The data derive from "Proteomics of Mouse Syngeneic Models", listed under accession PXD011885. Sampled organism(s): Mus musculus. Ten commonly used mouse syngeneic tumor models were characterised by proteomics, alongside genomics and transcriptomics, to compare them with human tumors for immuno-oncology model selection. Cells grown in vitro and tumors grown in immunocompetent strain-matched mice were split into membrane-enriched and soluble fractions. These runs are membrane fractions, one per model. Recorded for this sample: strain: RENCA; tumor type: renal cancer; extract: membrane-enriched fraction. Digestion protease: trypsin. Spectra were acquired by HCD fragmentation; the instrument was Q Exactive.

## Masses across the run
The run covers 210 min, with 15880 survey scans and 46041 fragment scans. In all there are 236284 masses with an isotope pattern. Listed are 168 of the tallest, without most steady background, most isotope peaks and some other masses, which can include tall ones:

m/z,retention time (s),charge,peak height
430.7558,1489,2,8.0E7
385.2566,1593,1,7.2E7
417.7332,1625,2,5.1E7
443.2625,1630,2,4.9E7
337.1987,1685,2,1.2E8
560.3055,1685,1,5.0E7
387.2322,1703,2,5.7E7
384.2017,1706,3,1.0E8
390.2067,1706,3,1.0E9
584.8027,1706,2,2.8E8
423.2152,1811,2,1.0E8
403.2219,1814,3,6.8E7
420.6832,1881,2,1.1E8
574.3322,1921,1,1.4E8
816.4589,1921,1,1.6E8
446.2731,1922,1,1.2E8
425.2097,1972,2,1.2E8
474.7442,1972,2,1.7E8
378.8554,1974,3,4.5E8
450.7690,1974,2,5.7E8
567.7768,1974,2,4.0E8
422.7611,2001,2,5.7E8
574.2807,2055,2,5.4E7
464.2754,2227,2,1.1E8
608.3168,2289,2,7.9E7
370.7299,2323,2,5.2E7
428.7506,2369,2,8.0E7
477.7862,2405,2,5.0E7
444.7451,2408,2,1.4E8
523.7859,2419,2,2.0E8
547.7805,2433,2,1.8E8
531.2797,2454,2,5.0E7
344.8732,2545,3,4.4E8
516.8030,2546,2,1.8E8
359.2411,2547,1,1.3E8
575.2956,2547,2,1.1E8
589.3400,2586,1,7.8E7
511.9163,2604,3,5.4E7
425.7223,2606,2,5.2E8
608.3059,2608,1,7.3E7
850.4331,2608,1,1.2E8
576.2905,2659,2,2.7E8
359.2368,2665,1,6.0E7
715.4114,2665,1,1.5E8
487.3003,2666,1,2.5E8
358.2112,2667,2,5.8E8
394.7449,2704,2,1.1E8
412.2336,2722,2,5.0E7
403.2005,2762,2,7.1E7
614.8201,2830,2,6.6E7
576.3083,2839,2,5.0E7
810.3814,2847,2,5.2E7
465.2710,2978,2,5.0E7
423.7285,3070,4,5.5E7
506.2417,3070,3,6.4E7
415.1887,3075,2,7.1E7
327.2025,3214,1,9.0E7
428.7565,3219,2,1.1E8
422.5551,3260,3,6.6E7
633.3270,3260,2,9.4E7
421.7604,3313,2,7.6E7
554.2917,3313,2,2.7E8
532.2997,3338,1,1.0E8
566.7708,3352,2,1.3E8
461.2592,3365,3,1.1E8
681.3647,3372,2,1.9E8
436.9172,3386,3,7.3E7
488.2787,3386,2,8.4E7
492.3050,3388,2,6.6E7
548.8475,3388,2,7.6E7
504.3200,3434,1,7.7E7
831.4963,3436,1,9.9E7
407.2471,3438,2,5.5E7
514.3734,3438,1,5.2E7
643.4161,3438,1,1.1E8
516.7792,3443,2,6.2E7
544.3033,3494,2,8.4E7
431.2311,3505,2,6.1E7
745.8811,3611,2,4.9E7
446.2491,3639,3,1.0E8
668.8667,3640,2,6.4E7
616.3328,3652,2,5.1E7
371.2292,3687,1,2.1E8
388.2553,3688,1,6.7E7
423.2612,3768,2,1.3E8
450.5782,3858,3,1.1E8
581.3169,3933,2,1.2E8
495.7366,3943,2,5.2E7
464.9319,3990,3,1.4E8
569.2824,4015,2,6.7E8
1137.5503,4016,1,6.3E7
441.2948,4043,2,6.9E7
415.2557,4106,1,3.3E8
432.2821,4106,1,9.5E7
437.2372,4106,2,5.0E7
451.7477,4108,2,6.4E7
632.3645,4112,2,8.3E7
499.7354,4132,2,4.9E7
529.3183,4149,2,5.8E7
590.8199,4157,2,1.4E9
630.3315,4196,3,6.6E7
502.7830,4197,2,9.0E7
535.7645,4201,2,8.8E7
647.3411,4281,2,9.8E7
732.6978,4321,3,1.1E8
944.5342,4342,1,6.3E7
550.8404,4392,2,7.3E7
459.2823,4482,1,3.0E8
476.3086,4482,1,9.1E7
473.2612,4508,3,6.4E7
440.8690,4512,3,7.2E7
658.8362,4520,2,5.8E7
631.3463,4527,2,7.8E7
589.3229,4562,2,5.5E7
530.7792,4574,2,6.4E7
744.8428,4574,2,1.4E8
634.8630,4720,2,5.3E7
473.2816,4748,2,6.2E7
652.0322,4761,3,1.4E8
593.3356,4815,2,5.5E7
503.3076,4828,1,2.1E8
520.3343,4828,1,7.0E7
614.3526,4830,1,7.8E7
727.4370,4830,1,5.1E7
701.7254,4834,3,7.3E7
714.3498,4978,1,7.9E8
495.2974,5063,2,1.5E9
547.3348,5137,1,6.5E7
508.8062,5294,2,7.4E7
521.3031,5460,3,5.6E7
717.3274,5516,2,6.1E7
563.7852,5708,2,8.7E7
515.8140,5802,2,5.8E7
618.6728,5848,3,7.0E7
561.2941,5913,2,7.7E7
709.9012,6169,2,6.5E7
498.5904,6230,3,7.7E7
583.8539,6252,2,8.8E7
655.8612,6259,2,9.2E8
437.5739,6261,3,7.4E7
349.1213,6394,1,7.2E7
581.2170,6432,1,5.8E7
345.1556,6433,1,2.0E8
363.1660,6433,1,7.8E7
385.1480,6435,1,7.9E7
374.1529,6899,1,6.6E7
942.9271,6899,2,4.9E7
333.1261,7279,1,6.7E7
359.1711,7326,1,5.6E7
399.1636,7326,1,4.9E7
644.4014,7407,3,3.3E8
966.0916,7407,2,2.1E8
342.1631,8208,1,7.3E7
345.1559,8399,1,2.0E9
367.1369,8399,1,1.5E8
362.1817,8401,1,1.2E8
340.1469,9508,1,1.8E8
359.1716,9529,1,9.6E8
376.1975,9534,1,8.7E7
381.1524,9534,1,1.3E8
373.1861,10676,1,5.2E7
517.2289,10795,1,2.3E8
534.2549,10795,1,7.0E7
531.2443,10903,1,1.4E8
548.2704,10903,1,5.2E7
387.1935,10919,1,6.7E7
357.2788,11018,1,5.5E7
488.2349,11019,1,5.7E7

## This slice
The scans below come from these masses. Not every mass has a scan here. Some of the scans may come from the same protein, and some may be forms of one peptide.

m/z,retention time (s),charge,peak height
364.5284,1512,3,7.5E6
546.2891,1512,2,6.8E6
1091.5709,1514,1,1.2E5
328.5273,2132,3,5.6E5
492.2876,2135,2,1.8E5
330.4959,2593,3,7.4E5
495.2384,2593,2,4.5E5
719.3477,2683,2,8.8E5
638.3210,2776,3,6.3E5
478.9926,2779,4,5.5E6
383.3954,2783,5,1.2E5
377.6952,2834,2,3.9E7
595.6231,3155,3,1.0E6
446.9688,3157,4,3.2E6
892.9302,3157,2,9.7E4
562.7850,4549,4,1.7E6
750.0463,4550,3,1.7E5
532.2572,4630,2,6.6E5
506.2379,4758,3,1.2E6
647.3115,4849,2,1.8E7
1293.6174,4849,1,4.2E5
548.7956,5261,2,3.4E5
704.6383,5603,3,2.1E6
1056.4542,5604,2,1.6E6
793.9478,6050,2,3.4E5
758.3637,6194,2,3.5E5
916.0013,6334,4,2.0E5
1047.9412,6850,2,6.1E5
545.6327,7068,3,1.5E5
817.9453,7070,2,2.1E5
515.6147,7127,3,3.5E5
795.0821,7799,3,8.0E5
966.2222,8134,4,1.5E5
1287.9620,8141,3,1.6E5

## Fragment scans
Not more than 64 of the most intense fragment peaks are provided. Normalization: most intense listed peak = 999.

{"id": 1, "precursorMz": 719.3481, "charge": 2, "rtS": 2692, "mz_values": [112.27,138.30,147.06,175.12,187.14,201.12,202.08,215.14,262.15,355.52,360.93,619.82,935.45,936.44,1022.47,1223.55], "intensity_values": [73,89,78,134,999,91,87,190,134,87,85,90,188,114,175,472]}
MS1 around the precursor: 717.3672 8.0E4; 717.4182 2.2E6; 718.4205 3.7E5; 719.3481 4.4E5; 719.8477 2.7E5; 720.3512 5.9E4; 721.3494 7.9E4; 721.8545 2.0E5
Peptide: TLSNSSQSELESR
Confidence: probable, 90%
Alternative assignments: none
Protein: Golgin subfamily A member 5 (Golga5, Q9QYE6)
Assignments:
175.12: y1
187.14: a2
201.12: internal-LS
202.08: internal-SN
215.14: b2
262.15: y2
935.45: y8
1022.47: y9
1223.55: y11

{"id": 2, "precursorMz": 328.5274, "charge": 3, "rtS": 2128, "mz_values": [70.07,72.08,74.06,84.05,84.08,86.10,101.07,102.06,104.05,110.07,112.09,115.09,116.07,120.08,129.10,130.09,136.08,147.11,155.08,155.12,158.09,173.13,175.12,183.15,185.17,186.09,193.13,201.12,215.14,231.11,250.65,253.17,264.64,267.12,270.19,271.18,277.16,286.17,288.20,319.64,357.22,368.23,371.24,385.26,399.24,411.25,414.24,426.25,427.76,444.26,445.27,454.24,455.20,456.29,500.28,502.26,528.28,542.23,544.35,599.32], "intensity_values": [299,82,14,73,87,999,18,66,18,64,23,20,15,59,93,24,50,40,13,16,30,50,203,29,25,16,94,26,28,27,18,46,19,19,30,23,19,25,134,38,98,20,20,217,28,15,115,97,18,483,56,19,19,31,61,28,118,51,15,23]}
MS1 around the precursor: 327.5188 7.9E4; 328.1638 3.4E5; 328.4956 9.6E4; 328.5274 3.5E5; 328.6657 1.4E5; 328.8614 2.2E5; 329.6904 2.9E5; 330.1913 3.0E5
Peptide: LREEAPLR
Confidence: secure, 99%
Alternative assignments: none
Protein: LEM domain-containing protein 2 (Lemd2, Q6DVA0)
Assignments:
70.07: immonium P
84.05: immonium E-H2O
86.10: immonium L/I
102.06: immonium E
112.09: immonium R-NH3
158.09: y1-NH3
175.12: y1
193.13: y3^2+
253.17: b2-NH3
264.64: b4^2+
270.19: b2
271.18: y2-NH3
288.20: y2
368.23: y3-NH3
371.24: a3
385.26: y3
399.24: b3
456.29: y4
500.28: a4
528.28: b4
599.32: b5

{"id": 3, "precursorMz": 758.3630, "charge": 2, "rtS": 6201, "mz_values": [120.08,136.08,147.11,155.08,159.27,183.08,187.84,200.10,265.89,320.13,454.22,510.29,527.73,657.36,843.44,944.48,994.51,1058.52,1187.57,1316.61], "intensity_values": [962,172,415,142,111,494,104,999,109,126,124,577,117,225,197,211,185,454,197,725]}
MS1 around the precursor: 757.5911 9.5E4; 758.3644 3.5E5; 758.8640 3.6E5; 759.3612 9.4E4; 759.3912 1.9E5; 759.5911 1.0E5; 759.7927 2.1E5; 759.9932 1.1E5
Peptide: AQEENTWFSYLK
Confidence: secure, 99%
Alternative assignments: none
Protein: Soluble calcium-activated nucleotidase 1 (Cant1, Q8VCF1)
Assignments:
120.08: immonium F
136.08: immonium Y
147.11: y1
183.08: b2-NH3
200.10: b2
510.29: y4
657.36: y5
843.44: y6
944.48: y7
1058.52: y8
1187.57: y9
1316.61: y10

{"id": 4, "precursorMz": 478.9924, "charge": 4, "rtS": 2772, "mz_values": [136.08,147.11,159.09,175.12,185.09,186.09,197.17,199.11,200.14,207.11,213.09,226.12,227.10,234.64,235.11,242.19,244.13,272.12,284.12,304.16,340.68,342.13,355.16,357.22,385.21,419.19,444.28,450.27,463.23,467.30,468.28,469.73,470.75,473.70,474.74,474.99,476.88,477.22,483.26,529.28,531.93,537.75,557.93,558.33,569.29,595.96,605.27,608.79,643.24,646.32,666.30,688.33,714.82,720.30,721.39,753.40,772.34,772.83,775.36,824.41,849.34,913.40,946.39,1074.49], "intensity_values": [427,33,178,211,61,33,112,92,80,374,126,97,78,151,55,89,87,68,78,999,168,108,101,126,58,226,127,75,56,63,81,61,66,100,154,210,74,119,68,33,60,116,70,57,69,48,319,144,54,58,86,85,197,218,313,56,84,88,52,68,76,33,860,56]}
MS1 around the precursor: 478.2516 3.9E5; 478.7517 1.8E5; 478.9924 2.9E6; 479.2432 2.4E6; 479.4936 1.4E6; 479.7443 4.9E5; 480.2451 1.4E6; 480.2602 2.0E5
Peptide: KIKDPDAAKPEDWDER
Confidence: secure, 99%
Alternative assignments: none
Protein: Calreticulin (Calr, P14211)
Assignments:
159.09: immonium W
175.12: y1
185.09: internal-DP-CO
199.11: internal-PE-CO
200.14: internal-AK
213.09: internal-DP
227.10: internal-PE
234.64: b4-NH3^2+
242.19: b2
244.13: internal-KD
284.12: internal-PDA
304.16: y2
340.68: b6-NH3^2+
342.13: internal-PED
355.16: internal-PDAA
357.22: internal-IKD
419.19: y3
467.30: b4-H2O
468.28: b4-NH3
473.70: y7^2+
474.74: p-NH3^4+
474.99: p-NH3^4+ iso1
476.88: y12^3+
477.22: y12^3+ iso1
483.26: internal-PDAAK
537.75: y8^2+
557.93: y14^3+
605.27: y4
608.79: y10^2+
643.24: internal-PEDWD
666.30: y11^2+
714.82: y12^2+
720.30: y5
772.34: y13^2+
772.83: y13^2+ iso1
849.34: y6
946.39: y7
1074.49: y8

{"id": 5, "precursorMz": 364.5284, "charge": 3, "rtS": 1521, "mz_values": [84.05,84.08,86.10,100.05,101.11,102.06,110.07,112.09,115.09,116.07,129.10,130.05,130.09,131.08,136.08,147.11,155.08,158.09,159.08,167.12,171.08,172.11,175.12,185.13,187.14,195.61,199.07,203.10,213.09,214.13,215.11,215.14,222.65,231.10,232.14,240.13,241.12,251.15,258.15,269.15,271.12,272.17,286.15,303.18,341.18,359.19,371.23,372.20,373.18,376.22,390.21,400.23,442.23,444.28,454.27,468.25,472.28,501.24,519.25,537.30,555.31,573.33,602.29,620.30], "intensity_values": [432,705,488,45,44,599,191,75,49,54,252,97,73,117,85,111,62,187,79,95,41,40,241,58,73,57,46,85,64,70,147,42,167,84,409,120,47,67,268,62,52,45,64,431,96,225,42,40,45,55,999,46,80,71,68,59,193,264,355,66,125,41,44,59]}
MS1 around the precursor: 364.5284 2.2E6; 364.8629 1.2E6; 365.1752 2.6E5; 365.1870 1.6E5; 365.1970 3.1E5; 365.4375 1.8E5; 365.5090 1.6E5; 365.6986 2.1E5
Peptide: KETITESAGR
Confidence: secure, 99%
Alternative assignments: none
Protein: Calcium load-activated calcium channel (Tmco1, Q921L3)
Assignments:
84.05: immonium E-H2O
84.08: immonium K-NH3
86.10: immonium L/I
101.11: a1
102.06: immonium E
112.09: immonium R-NH3
131.08: internal-SA-CO
158.09: y1-NH3
159.08: internal-SA
175.12: y1
187.14: internal-TI-CO
195.61: y4^2+
203.10: internal-ET-CO
213.09: internal-ET-H2O
214.13: y2-H2O
215.11: y2-NH3
215.14: internal-TI
231.10: internal-ET
232.14: y2
240.13: b2-H2O
241.12: b2-NH3
258.15: b2
286.15: y3-NH3
303.18: y3
341.18: b3-H2O
359.19: b3
372.20: y4-H2O
373.18: y4-NH3
390.21: y4
444.28: a4
454.27: b4-H2O
472.28: b4
501.24: y5-H2O
519.25: y5
555.31: b5-H2O
573.33: b5
602.29: y6-H2O
620.30: y6

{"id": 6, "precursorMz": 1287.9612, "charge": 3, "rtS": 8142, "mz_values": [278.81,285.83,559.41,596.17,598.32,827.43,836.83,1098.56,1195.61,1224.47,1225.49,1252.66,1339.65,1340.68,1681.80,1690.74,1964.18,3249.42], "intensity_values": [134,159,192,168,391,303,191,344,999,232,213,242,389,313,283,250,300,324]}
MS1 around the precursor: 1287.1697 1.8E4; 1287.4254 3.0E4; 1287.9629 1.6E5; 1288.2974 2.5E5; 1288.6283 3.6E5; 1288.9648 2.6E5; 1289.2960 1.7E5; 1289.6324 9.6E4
Peptide: ALFNLVGEPSLYC[Carbamidomethyl]TSNDGEIGVWSGPPPQC[Carbamidomethyl]IELNK
Confidence: uncertain, 60%
Alternative assignments: none of these [uncertain, 40%]
Protein: Complement component receptor 1-like protein (Cr1l, Q64735), if the peptide is right
Assignments:
598.32: y10^2+
827.43: b8-NH3
1098.56: y9
1195.61: y10
1252.66: y11
1339.65: y12
1681.80: y15

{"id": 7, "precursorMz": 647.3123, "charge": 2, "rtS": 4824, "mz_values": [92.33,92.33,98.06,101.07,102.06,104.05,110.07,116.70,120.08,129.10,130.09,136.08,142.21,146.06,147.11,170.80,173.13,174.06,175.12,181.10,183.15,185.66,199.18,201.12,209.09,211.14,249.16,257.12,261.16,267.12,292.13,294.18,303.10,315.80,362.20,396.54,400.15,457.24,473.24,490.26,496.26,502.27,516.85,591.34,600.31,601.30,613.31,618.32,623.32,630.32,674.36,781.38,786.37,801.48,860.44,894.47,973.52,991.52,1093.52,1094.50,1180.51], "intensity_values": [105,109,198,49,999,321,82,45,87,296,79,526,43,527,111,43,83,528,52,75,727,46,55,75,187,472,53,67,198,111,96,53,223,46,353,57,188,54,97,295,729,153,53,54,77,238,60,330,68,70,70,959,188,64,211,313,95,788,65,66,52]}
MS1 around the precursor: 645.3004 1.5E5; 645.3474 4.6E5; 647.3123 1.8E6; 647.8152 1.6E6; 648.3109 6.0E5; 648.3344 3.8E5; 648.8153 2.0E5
Peptide: [Acetyl]-MEPLYQQTNK
Confidence: secure, 99%
Alternative assignments: none
Protein: Golgi SNAP receptor complex member 2 (Gosr2, O35166)
Assignments:
101.07: immonium Q
102.06: immonium E
104.05: immonium M
129.10: y1-H2O
130.09: y1-NH3
136.08: immonium Y
146.06: a1
147.11: y1
174.06: b1
183.15: internal-PL-CO
211.14: internal-PL
257.12: internal-QQ
261.16: y2
292.13: internal-YQ
303.10: b2
362.20: y3
400.15: b3
473.24: y4-NH3
490.26: y4
496.26: y8^2+
502.27: internal-PLYQ
600.31: y5-H2O
601.30: y5-NH3
618.32: y5
781.38: y6
894.47: y7
973.52: y8-H2O
991.52: y8

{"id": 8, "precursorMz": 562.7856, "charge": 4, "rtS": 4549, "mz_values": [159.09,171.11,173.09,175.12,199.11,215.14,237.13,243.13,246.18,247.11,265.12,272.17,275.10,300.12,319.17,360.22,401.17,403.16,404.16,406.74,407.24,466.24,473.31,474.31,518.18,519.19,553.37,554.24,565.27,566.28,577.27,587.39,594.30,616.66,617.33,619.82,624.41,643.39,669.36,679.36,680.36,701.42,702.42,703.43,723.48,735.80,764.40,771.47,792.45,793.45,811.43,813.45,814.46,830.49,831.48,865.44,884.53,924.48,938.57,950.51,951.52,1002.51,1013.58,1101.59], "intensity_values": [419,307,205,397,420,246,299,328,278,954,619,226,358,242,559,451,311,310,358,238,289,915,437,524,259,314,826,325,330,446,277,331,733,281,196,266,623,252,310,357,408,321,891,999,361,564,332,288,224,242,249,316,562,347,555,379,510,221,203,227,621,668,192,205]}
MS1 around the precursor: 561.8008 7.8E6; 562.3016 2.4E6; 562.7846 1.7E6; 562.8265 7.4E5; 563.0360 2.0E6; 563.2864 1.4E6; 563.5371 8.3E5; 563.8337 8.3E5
Peptide: TPSDPENGLVHVHTGIQFGSR
Confidence: secure, 99%
Alternative assignments: none
Protein: Complement component receptor 1-like protein (Cr1l, Q64735)
Assignments:
171.11: a2
175.12: y1
199.11: b2
300.12: internal-PSD
319.17: y3
401.17: b4
407.24: internal-GLVH
466.24: y4
565.27: b11-H2O^2+
577.27: y5-NH3
594.30: y5
616.66: y17^3+
619.82: y11^2+
669.36: y12^2+
764.40: y7
811.43: y15^2+
924.48: y17^2+
1002.51: y9
1101.59: y10
Likely interfering peptide: WSQVAPPVLK (2+), giving y5 553.37, y6 624.41, y7 723.48, y9 938.57

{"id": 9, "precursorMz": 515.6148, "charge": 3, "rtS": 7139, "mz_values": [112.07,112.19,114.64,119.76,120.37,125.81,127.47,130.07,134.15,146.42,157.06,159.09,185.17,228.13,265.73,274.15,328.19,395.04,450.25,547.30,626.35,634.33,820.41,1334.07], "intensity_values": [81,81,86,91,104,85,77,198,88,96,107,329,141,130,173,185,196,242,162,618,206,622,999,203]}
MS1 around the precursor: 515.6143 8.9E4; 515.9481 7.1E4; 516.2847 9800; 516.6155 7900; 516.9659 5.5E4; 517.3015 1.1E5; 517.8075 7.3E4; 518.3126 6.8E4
Peptide: VDIVQAVWSPFQR
Confidence: secure, 99%
Alternative assignments: none
Protein: Vitamin K-dependent gamma-carboxylase (Ggcx, Q9QYC7)
Assignments:
159.09: immonium W
228.13: internal-VQ
274.15: y4^2+
328.19: b3
450.25: y3
547.30: y4
626.35: b6
634.33: y5
820.41: y6

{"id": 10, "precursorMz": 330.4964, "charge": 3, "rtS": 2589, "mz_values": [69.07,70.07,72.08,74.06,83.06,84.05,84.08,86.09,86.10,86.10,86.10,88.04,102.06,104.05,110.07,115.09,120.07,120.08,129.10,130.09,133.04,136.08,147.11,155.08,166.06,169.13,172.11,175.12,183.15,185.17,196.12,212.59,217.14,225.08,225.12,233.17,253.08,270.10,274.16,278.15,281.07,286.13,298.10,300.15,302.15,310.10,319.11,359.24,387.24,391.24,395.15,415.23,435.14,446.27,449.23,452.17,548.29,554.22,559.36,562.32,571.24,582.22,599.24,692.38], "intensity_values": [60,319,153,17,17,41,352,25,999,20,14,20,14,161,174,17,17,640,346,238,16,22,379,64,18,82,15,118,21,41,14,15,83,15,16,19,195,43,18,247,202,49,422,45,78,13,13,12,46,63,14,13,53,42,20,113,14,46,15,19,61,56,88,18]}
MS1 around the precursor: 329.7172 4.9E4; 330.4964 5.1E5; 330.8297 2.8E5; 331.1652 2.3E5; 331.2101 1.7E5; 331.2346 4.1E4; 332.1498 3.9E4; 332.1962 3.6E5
Peptide: C[Carbamidomethyl]HPGFIMK
Confidence: secure, 99%
Alternative assignments: none
Protein: Complement component receptor 1-like protein (Cr1l, Q64735)
Assignments:
70.07: immonium P
74.06: y1^2+
84.08: immonium K-NH3
86.10: immonium L/I
104.05: immonium M
110.07: immonium H
120.08: immonium F
129.10: y1-H2O
130.09: y1-NH3
133.04: a1
147.11: y1
155.08: internal-PG
196.12: y3^2+
270.10: a2
278.15: y2
298.10: b2
302.15: internal-PGF
391.24: y3
395.15: b3
415.23: internal-PGFI
452.17: b4
571.24: a5
599.24: b5
692.38: y6

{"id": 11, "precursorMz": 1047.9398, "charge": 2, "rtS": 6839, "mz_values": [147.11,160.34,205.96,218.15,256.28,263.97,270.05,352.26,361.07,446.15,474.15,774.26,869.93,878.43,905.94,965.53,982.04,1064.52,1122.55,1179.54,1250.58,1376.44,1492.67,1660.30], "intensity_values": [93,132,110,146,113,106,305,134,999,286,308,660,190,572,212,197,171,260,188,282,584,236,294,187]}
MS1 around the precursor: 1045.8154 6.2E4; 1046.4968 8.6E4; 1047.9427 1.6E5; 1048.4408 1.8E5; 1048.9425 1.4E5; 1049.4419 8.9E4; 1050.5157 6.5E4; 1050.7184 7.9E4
Peptide: C[Pyro-carbamidomethyl]C[Carbamidomethyl]GLENGAADWGNNFVEAK
Confidence: favoured, 75%
Alternative assignments: none of these [outside chance, 25%]
Protein: Tetraspanin-8 (Tspan8, Q8R3G9), if the peptide is right
Assignments:
147.11: y1
218.15: y2
361.07: b3
446.15: a4
474.15: b4
774.26: b7
878.43: y8
1064.52: y9
1179.54: y10
1250.58: y11
1492.67: y14

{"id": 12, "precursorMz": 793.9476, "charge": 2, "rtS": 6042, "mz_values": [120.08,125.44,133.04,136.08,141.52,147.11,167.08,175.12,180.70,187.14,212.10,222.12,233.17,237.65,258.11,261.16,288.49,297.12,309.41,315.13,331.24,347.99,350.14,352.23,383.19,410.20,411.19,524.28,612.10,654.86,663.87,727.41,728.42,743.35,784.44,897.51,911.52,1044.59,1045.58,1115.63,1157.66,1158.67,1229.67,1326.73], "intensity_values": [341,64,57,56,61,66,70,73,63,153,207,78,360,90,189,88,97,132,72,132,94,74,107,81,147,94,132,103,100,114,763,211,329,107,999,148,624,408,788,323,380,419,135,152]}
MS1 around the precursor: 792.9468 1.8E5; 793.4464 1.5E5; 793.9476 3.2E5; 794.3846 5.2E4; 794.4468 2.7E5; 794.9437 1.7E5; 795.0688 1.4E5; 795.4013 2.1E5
Peptide: FIPNTDDQIIVALK
Confidence: favoured, 80%
Alternative assignments: none of these [outside chance, 20%]
Protein: Soluble calcium-activated nucleotidase 1 (Cant1, Q8VCF1), if the peptide is right
Assignments:
120.08: immonium F
147.11: y1
233.17: a2
261.16: b2
331.24: y3
654.86: y12-H2O^2+
663.87: y12^2+
1115.63: y10
1229.67: y11
1326.73: y12

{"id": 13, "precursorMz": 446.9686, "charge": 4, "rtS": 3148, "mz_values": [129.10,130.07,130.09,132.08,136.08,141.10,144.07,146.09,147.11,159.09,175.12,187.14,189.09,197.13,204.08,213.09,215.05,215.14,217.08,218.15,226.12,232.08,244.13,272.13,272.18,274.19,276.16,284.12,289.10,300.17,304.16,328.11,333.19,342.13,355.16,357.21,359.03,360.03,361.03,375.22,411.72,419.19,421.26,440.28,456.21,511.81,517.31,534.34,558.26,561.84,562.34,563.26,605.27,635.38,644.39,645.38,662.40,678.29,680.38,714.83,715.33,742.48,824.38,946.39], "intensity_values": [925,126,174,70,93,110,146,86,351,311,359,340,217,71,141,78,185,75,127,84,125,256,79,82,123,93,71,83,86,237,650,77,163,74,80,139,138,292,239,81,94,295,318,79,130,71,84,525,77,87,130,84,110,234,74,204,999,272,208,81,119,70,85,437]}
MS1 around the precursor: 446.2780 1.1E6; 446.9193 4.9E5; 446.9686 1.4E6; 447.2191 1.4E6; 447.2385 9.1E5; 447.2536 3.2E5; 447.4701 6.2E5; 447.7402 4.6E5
Compared with scan 4, the neutral mass is about 128.10 Da lighter. Recurring here: scan 4's y1, y2, y3, y4, y7 and y12^2+.
Peptide: IKDPDAAKPEDWDER
Confidence: probable, 90%
Alternative assignments: none
Protein: Calreticulin (Calr, P14211)
Assignments:
159.09: immonium W
175.12: y1
284.12: internal-PDA
304.16: y2
328.11: internal-DPD
342.13: internal-PED
355.16: internal-PDAA
357.21: b3
411.72: b8-NH3^2+
419.19: y3
456.21: internal-KDPD
605.27: y4
714.83: y12^2+
715.33: y12^2+ iso1
946.39: y7

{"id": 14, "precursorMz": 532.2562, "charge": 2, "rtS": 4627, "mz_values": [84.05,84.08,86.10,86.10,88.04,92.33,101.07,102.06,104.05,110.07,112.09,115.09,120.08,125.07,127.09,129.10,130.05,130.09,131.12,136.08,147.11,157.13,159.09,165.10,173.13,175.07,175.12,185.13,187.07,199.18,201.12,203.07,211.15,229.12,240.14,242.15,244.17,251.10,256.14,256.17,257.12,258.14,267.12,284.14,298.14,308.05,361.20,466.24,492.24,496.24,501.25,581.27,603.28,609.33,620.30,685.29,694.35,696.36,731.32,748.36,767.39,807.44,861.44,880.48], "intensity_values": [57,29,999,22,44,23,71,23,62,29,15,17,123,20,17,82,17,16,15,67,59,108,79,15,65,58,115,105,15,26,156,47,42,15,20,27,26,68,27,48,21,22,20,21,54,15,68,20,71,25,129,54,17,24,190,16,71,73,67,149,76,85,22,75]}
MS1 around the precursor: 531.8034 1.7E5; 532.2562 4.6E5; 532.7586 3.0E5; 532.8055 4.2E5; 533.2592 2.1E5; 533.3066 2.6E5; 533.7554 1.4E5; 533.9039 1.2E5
Peptide: DSLQQMWR
Confidence: secure, 99%
Alternative assignments: none
Protein: Transmembrane protein 177 (Tmem177, Q8BPE4)
Assignments:
84.05: immonium Q-NH3
86.10: immonium L/I
88.04: a1
101.07: immonium Q
104.05: immonium M
112.09: immonium R-NH3
159.09: immonium W
173.13: internal-SL-CO
175.07: a2
175.12: y1
201.12: internal-SL
203.07: b2
242.15: internal-LQ
257.12: internal-QQ
298.14: b3-H2O
361.20: y2
492.24: y3
501.25: internal-LQQM
620.30: y4
685.29: b6-H2O
731.32: y5-NH3
748.36: y5
861.44: y6
Likely interfering peptide: LALASLGYEK (2+), giving y1 147.11, b2 185.13, y4 496.24, y5 609.33, y6 696.36, y7 767.39, y8 880.48

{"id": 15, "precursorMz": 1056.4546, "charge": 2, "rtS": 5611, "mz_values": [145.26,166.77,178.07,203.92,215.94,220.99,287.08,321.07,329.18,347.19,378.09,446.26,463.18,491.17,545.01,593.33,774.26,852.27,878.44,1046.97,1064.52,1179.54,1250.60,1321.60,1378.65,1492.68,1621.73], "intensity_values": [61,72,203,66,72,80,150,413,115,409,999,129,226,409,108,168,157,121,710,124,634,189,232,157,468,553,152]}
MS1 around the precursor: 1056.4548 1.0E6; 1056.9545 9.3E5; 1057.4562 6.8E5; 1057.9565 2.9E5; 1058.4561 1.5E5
Peptide: C[Carbamidomethyl]C[Carbamidomethyl]GLENGAADWGNNFVEAK
Confidence: secure, 99%
Alternative assignments: none
Protein: Tetraspanin-8 (Tspan8, Q8R3G9)
Assignments:
321.07: b2
329.18: y3-H2O
347.19: y3
378.09: b3
446.26: y4
463.18: a4
491.17: b4
593.33: y5
774.26: b7-NH3
878.44: y8
1064.52: y9
1179.54: y10
1250.60: y11
1378.65: y13
1492.68: y14
1621.73: y15

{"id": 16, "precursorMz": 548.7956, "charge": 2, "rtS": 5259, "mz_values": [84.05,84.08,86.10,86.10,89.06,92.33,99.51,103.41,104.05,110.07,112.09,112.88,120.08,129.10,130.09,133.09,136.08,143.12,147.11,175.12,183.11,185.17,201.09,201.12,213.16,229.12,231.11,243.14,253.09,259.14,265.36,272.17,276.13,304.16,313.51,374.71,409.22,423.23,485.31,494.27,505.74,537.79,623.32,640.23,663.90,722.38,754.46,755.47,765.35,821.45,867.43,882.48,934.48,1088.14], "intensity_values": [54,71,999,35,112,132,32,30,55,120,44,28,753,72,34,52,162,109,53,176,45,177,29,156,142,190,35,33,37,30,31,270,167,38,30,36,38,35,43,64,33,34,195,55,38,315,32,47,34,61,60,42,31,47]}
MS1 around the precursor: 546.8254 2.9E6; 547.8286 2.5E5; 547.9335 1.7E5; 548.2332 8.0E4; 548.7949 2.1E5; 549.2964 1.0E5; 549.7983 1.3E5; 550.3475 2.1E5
Peptide: AGFVVEAFTR
Confidence: secure, 99%
Alternative assignments: none
Protein: Protein-L-histidine N-pros-methyltransferase (Mettl9, Q9EPL4)
Assignments:
84.05: immonium E-H2O
112.09: immonium R-NH3
120.08: immonium F
175.12: y1
259.14: y2-NH3
276.13: b3
304.16: internal-GFV
494.27: y4
623.32: y5
722.38: y6
821.45: y7

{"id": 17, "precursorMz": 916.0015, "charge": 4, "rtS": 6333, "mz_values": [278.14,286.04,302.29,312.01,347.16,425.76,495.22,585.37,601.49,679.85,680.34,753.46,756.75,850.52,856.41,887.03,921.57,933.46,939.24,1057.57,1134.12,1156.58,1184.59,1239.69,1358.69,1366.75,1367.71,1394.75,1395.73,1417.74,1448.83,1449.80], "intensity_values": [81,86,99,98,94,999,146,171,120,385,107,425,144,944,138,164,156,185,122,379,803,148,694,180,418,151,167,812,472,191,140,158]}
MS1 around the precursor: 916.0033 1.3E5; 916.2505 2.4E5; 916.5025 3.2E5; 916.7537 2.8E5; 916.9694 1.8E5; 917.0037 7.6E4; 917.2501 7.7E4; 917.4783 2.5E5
Peptide: ETSGRPLDSIGAPLPGPAGDPVKPTSLEAPPAPLLSR
Confidence: uncertain, 60%
Alternative assignments: none of these [uncertain, 40%]
Protein: Patatin-like phospholipase domain-containing protein 6 (Pnpla6, Q3TRM4), if the peptide is right
Assignments:
425.76: y8^2+
495.22: internal-PGPAGD
585.37: y5
753.46: y7
850.52: y8
856.41: b8
887.03: y17^2+
1134.12: y23^2+
1184.59: b12
1394.75: b14
1448.83: y14

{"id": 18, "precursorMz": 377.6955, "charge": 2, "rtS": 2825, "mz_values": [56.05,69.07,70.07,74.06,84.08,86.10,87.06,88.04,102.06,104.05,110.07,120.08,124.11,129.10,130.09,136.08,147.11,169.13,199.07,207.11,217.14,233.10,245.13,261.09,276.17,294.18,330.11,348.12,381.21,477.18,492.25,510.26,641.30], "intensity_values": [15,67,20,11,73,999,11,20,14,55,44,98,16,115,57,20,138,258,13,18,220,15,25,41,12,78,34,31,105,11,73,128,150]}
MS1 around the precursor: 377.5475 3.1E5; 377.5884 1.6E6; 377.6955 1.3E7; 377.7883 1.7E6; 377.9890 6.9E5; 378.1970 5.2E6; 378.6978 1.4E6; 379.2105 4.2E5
Peptide: no reliable match

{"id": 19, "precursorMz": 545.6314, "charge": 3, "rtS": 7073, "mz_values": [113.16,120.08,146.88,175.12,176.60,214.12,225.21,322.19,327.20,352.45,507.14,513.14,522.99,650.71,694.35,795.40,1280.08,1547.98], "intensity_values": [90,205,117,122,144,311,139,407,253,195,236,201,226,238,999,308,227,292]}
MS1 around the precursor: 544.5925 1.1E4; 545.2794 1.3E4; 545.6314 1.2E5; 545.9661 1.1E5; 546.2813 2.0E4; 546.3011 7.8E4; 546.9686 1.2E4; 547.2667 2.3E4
Peptide: VNIVTLAETGSLDFR
Confidence: probable, 90%
Alternative assignments: none
Protein: Palmitoyltransferase ZDHHC13 (Zdhhc13, Q9CWU2)
Assignments:
120.08: immonium F
175.12: y1
214.12: b2
322.19: y2
327.20: b3
694.35: y6
795.40: y7

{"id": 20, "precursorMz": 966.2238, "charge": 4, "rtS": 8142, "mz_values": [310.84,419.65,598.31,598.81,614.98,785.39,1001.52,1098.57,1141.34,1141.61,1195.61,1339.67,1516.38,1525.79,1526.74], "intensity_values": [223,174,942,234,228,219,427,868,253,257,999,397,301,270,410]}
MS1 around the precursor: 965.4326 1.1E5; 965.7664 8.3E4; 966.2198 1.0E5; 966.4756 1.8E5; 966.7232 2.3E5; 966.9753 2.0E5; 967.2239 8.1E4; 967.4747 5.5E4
Peptide: ALFNLVGEPSLYC[Carbamidomethyl]TSNDGEIGVWSGPPPQC[Carbamidomethyl]IELNK
Confidence: uncertain, 60%
Alternative assignments: none of these [uncertain, 40%]
Protein: Complement component receptor 1-like protein (Cr1l, Q64735), if the peptide is right
Assignments:
598.31: y10^2+
1001.52: y8
1098.57: y9
1141.61: b11
1195.61: y10
1339.67: y12

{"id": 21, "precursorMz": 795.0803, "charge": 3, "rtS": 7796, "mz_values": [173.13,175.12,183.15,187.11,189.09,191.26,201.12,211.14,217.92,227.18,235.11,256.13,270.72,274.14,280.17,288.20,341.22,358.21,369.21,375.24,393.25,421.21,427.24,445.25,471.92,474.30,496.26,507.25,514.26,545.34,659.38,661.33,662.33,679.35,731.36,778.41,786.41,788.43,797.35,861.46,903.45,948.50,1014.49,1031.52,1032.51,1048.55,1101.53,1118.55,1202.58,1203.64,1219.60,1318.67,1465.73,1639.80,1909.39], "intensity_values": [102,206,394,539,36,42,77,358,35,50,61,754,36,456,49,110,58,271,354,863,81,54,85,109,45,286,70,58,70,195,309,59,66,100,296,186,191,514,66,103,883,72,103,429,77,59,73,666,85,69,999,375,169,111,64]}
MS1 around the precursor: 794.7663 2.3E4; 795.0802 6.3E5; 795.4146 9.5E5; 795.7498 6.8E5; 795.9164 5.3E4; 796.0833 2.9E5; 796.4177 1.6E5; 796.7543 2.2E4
Peptide: SVSLPIFSSFVTSQDENAVSLR
Confidence: secure, 99%
Alternative assignments: none
Protein: Ribosomal L1 domain-containing protein 1 (Rsl1d1, Q8BVY0)
Assignments:
173.13: internal-SL-CO
175.12: y1
183.15: internal-LP-CO
187.11: b2
189.09: internal-TS
201.12: internal-SL
211.14: internal-LP
235.11: internal-FS
256.13: b3-H2O
274.14: b3
288.20: y2
358.21: y3-NH3
369.21: b4-H2O
375.24: y3
445.25: internal-PIFS
474.30: y4
507.25: y9-H2O^2+
545.34: y5
659.38: y6
679.35: internal-PIFSSF
788.43: y7
903.45: y8
1014.49: y9-NH3
1031.52: y9
1101.53: y10-NH3
1118.55: y10
1219.60: y11
1318.67: y12
1465.73: y13
1639.80: y15

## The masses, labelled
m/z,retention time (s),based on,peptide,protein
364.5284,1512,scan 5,KETITESAGR,Tmco1
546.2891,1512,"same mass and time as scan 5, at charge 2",KETITESAGR,Tmco1
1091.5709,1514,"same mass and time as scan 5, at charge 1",KETITESAGR,Tmco1
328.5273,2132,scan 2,LREEAPLR,Lemd2
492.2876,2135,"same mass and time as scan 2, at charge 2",LREEAPLR,Lemd2
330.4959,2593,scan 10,C[Carbamidomethyl]HPGFIMK,Cr1l
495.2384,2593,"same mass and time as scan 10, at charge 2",C[Carbamidomethyl]HPGFIMK,Cr1l
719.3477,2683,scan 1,TLSNSSQSELESR,Golga5
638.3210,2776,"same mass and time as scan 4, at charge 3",KIKDPDAAKPEDWDER,Calr
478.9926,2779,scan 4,KIKDPDAAKPEDWDER,Calr
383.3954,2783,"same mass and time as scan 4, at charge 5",KIKDPDAAKPEDWDER,Calr
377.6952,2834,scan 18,unlabelled,-
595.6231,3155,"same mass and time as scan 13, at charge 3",IKDPDAAKPEDWDER,Calr
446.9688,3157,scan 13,IKDPDAAKPEDWDER,Calr
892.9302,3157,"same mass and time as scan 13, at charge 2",IKDPDAAKPEDWDER,Calr
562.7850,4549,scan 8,TPSDPENGLVHVHTGIQFGSR,Cr1l
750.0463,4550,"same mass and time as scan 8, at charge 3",TPSDPENGLVHVHTGIQFGSR,Cr1l
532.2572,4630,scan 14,DSLQQMWR,Tmem177
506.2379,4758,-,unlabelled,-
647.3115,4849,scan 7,[Acetyl]-MEPLYQQTNK,Gosr2
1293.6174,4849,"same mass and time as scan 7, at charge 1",[Acetyl]-MEPLYQQTNK,Gosr2
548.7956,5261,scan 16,AGFVVEAFTR,Mettl9
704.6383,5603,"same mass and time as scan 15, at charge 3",C[Carbamidomethyl]C[Carbamidomethyl]GLENGAADWGNNFVEAK,Tspan8
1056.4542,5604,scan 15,C[Carbamidomethyl]C[Carbamidomethyl]GLENGAADWGNNFVEAK,Tspan8
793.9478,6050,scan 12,FIPNTDDQIIVALK (uncertain),"Cant1, if the peptide is right"
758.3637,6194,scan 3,AQEENTWFSYLK,Cant1
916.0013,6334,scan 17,ETSGRPLDSIGAPLPGPAGDPVKPTSLEAPPAPLLSR (uncertain),"Pnpla6, if the peptide is right"
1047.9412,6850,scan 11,C[Pyro-carbamidomethyl]C[Carbamidomethyl]GLENGAADWGNNFVEAK (uncertain),"Tspan8, if the peptide is right"
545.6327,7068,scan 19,VNIVTLAETGSLDFR,Zdhhc13
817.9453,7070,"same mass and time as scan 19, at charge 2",VNIVTLAETGSLDFR,Zdhhc13
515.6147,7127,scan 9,VDIVQAVWSPFQR,Ggcx
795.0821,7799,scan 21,SVSLPIFSSFVTSQDENAVSLR,Rsl1d1
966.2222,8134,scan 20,ALFNLVGEPSLYC[Carbamidomethyl]TSNDGEIGVWSGPPPQC[Carbamidomethyl]IELNK (uncertain),"Cr1l, if the peptide is right"
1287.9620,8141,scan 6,ALFNLVGEPSLYC[Carbamidomethyl]TSNDGEIGVWSGPPPQC[Carbamidomethyl]IELNK (uncertain),"Cr1l, if the peptide is right"

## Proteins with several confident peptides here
- Scans 4 and 13: 2 peptides of Calreticulin (Calr, P14211). These scans cover residues 207-222 of its 416 residues.
- Scans 8 and 10: 2 peptides of Complement component receptor 1-like protein (Cr1l, Q64735). These scans cover residues 148-168 and 309-316 of its 483 residues. Scans 6 and 20 may belong here too.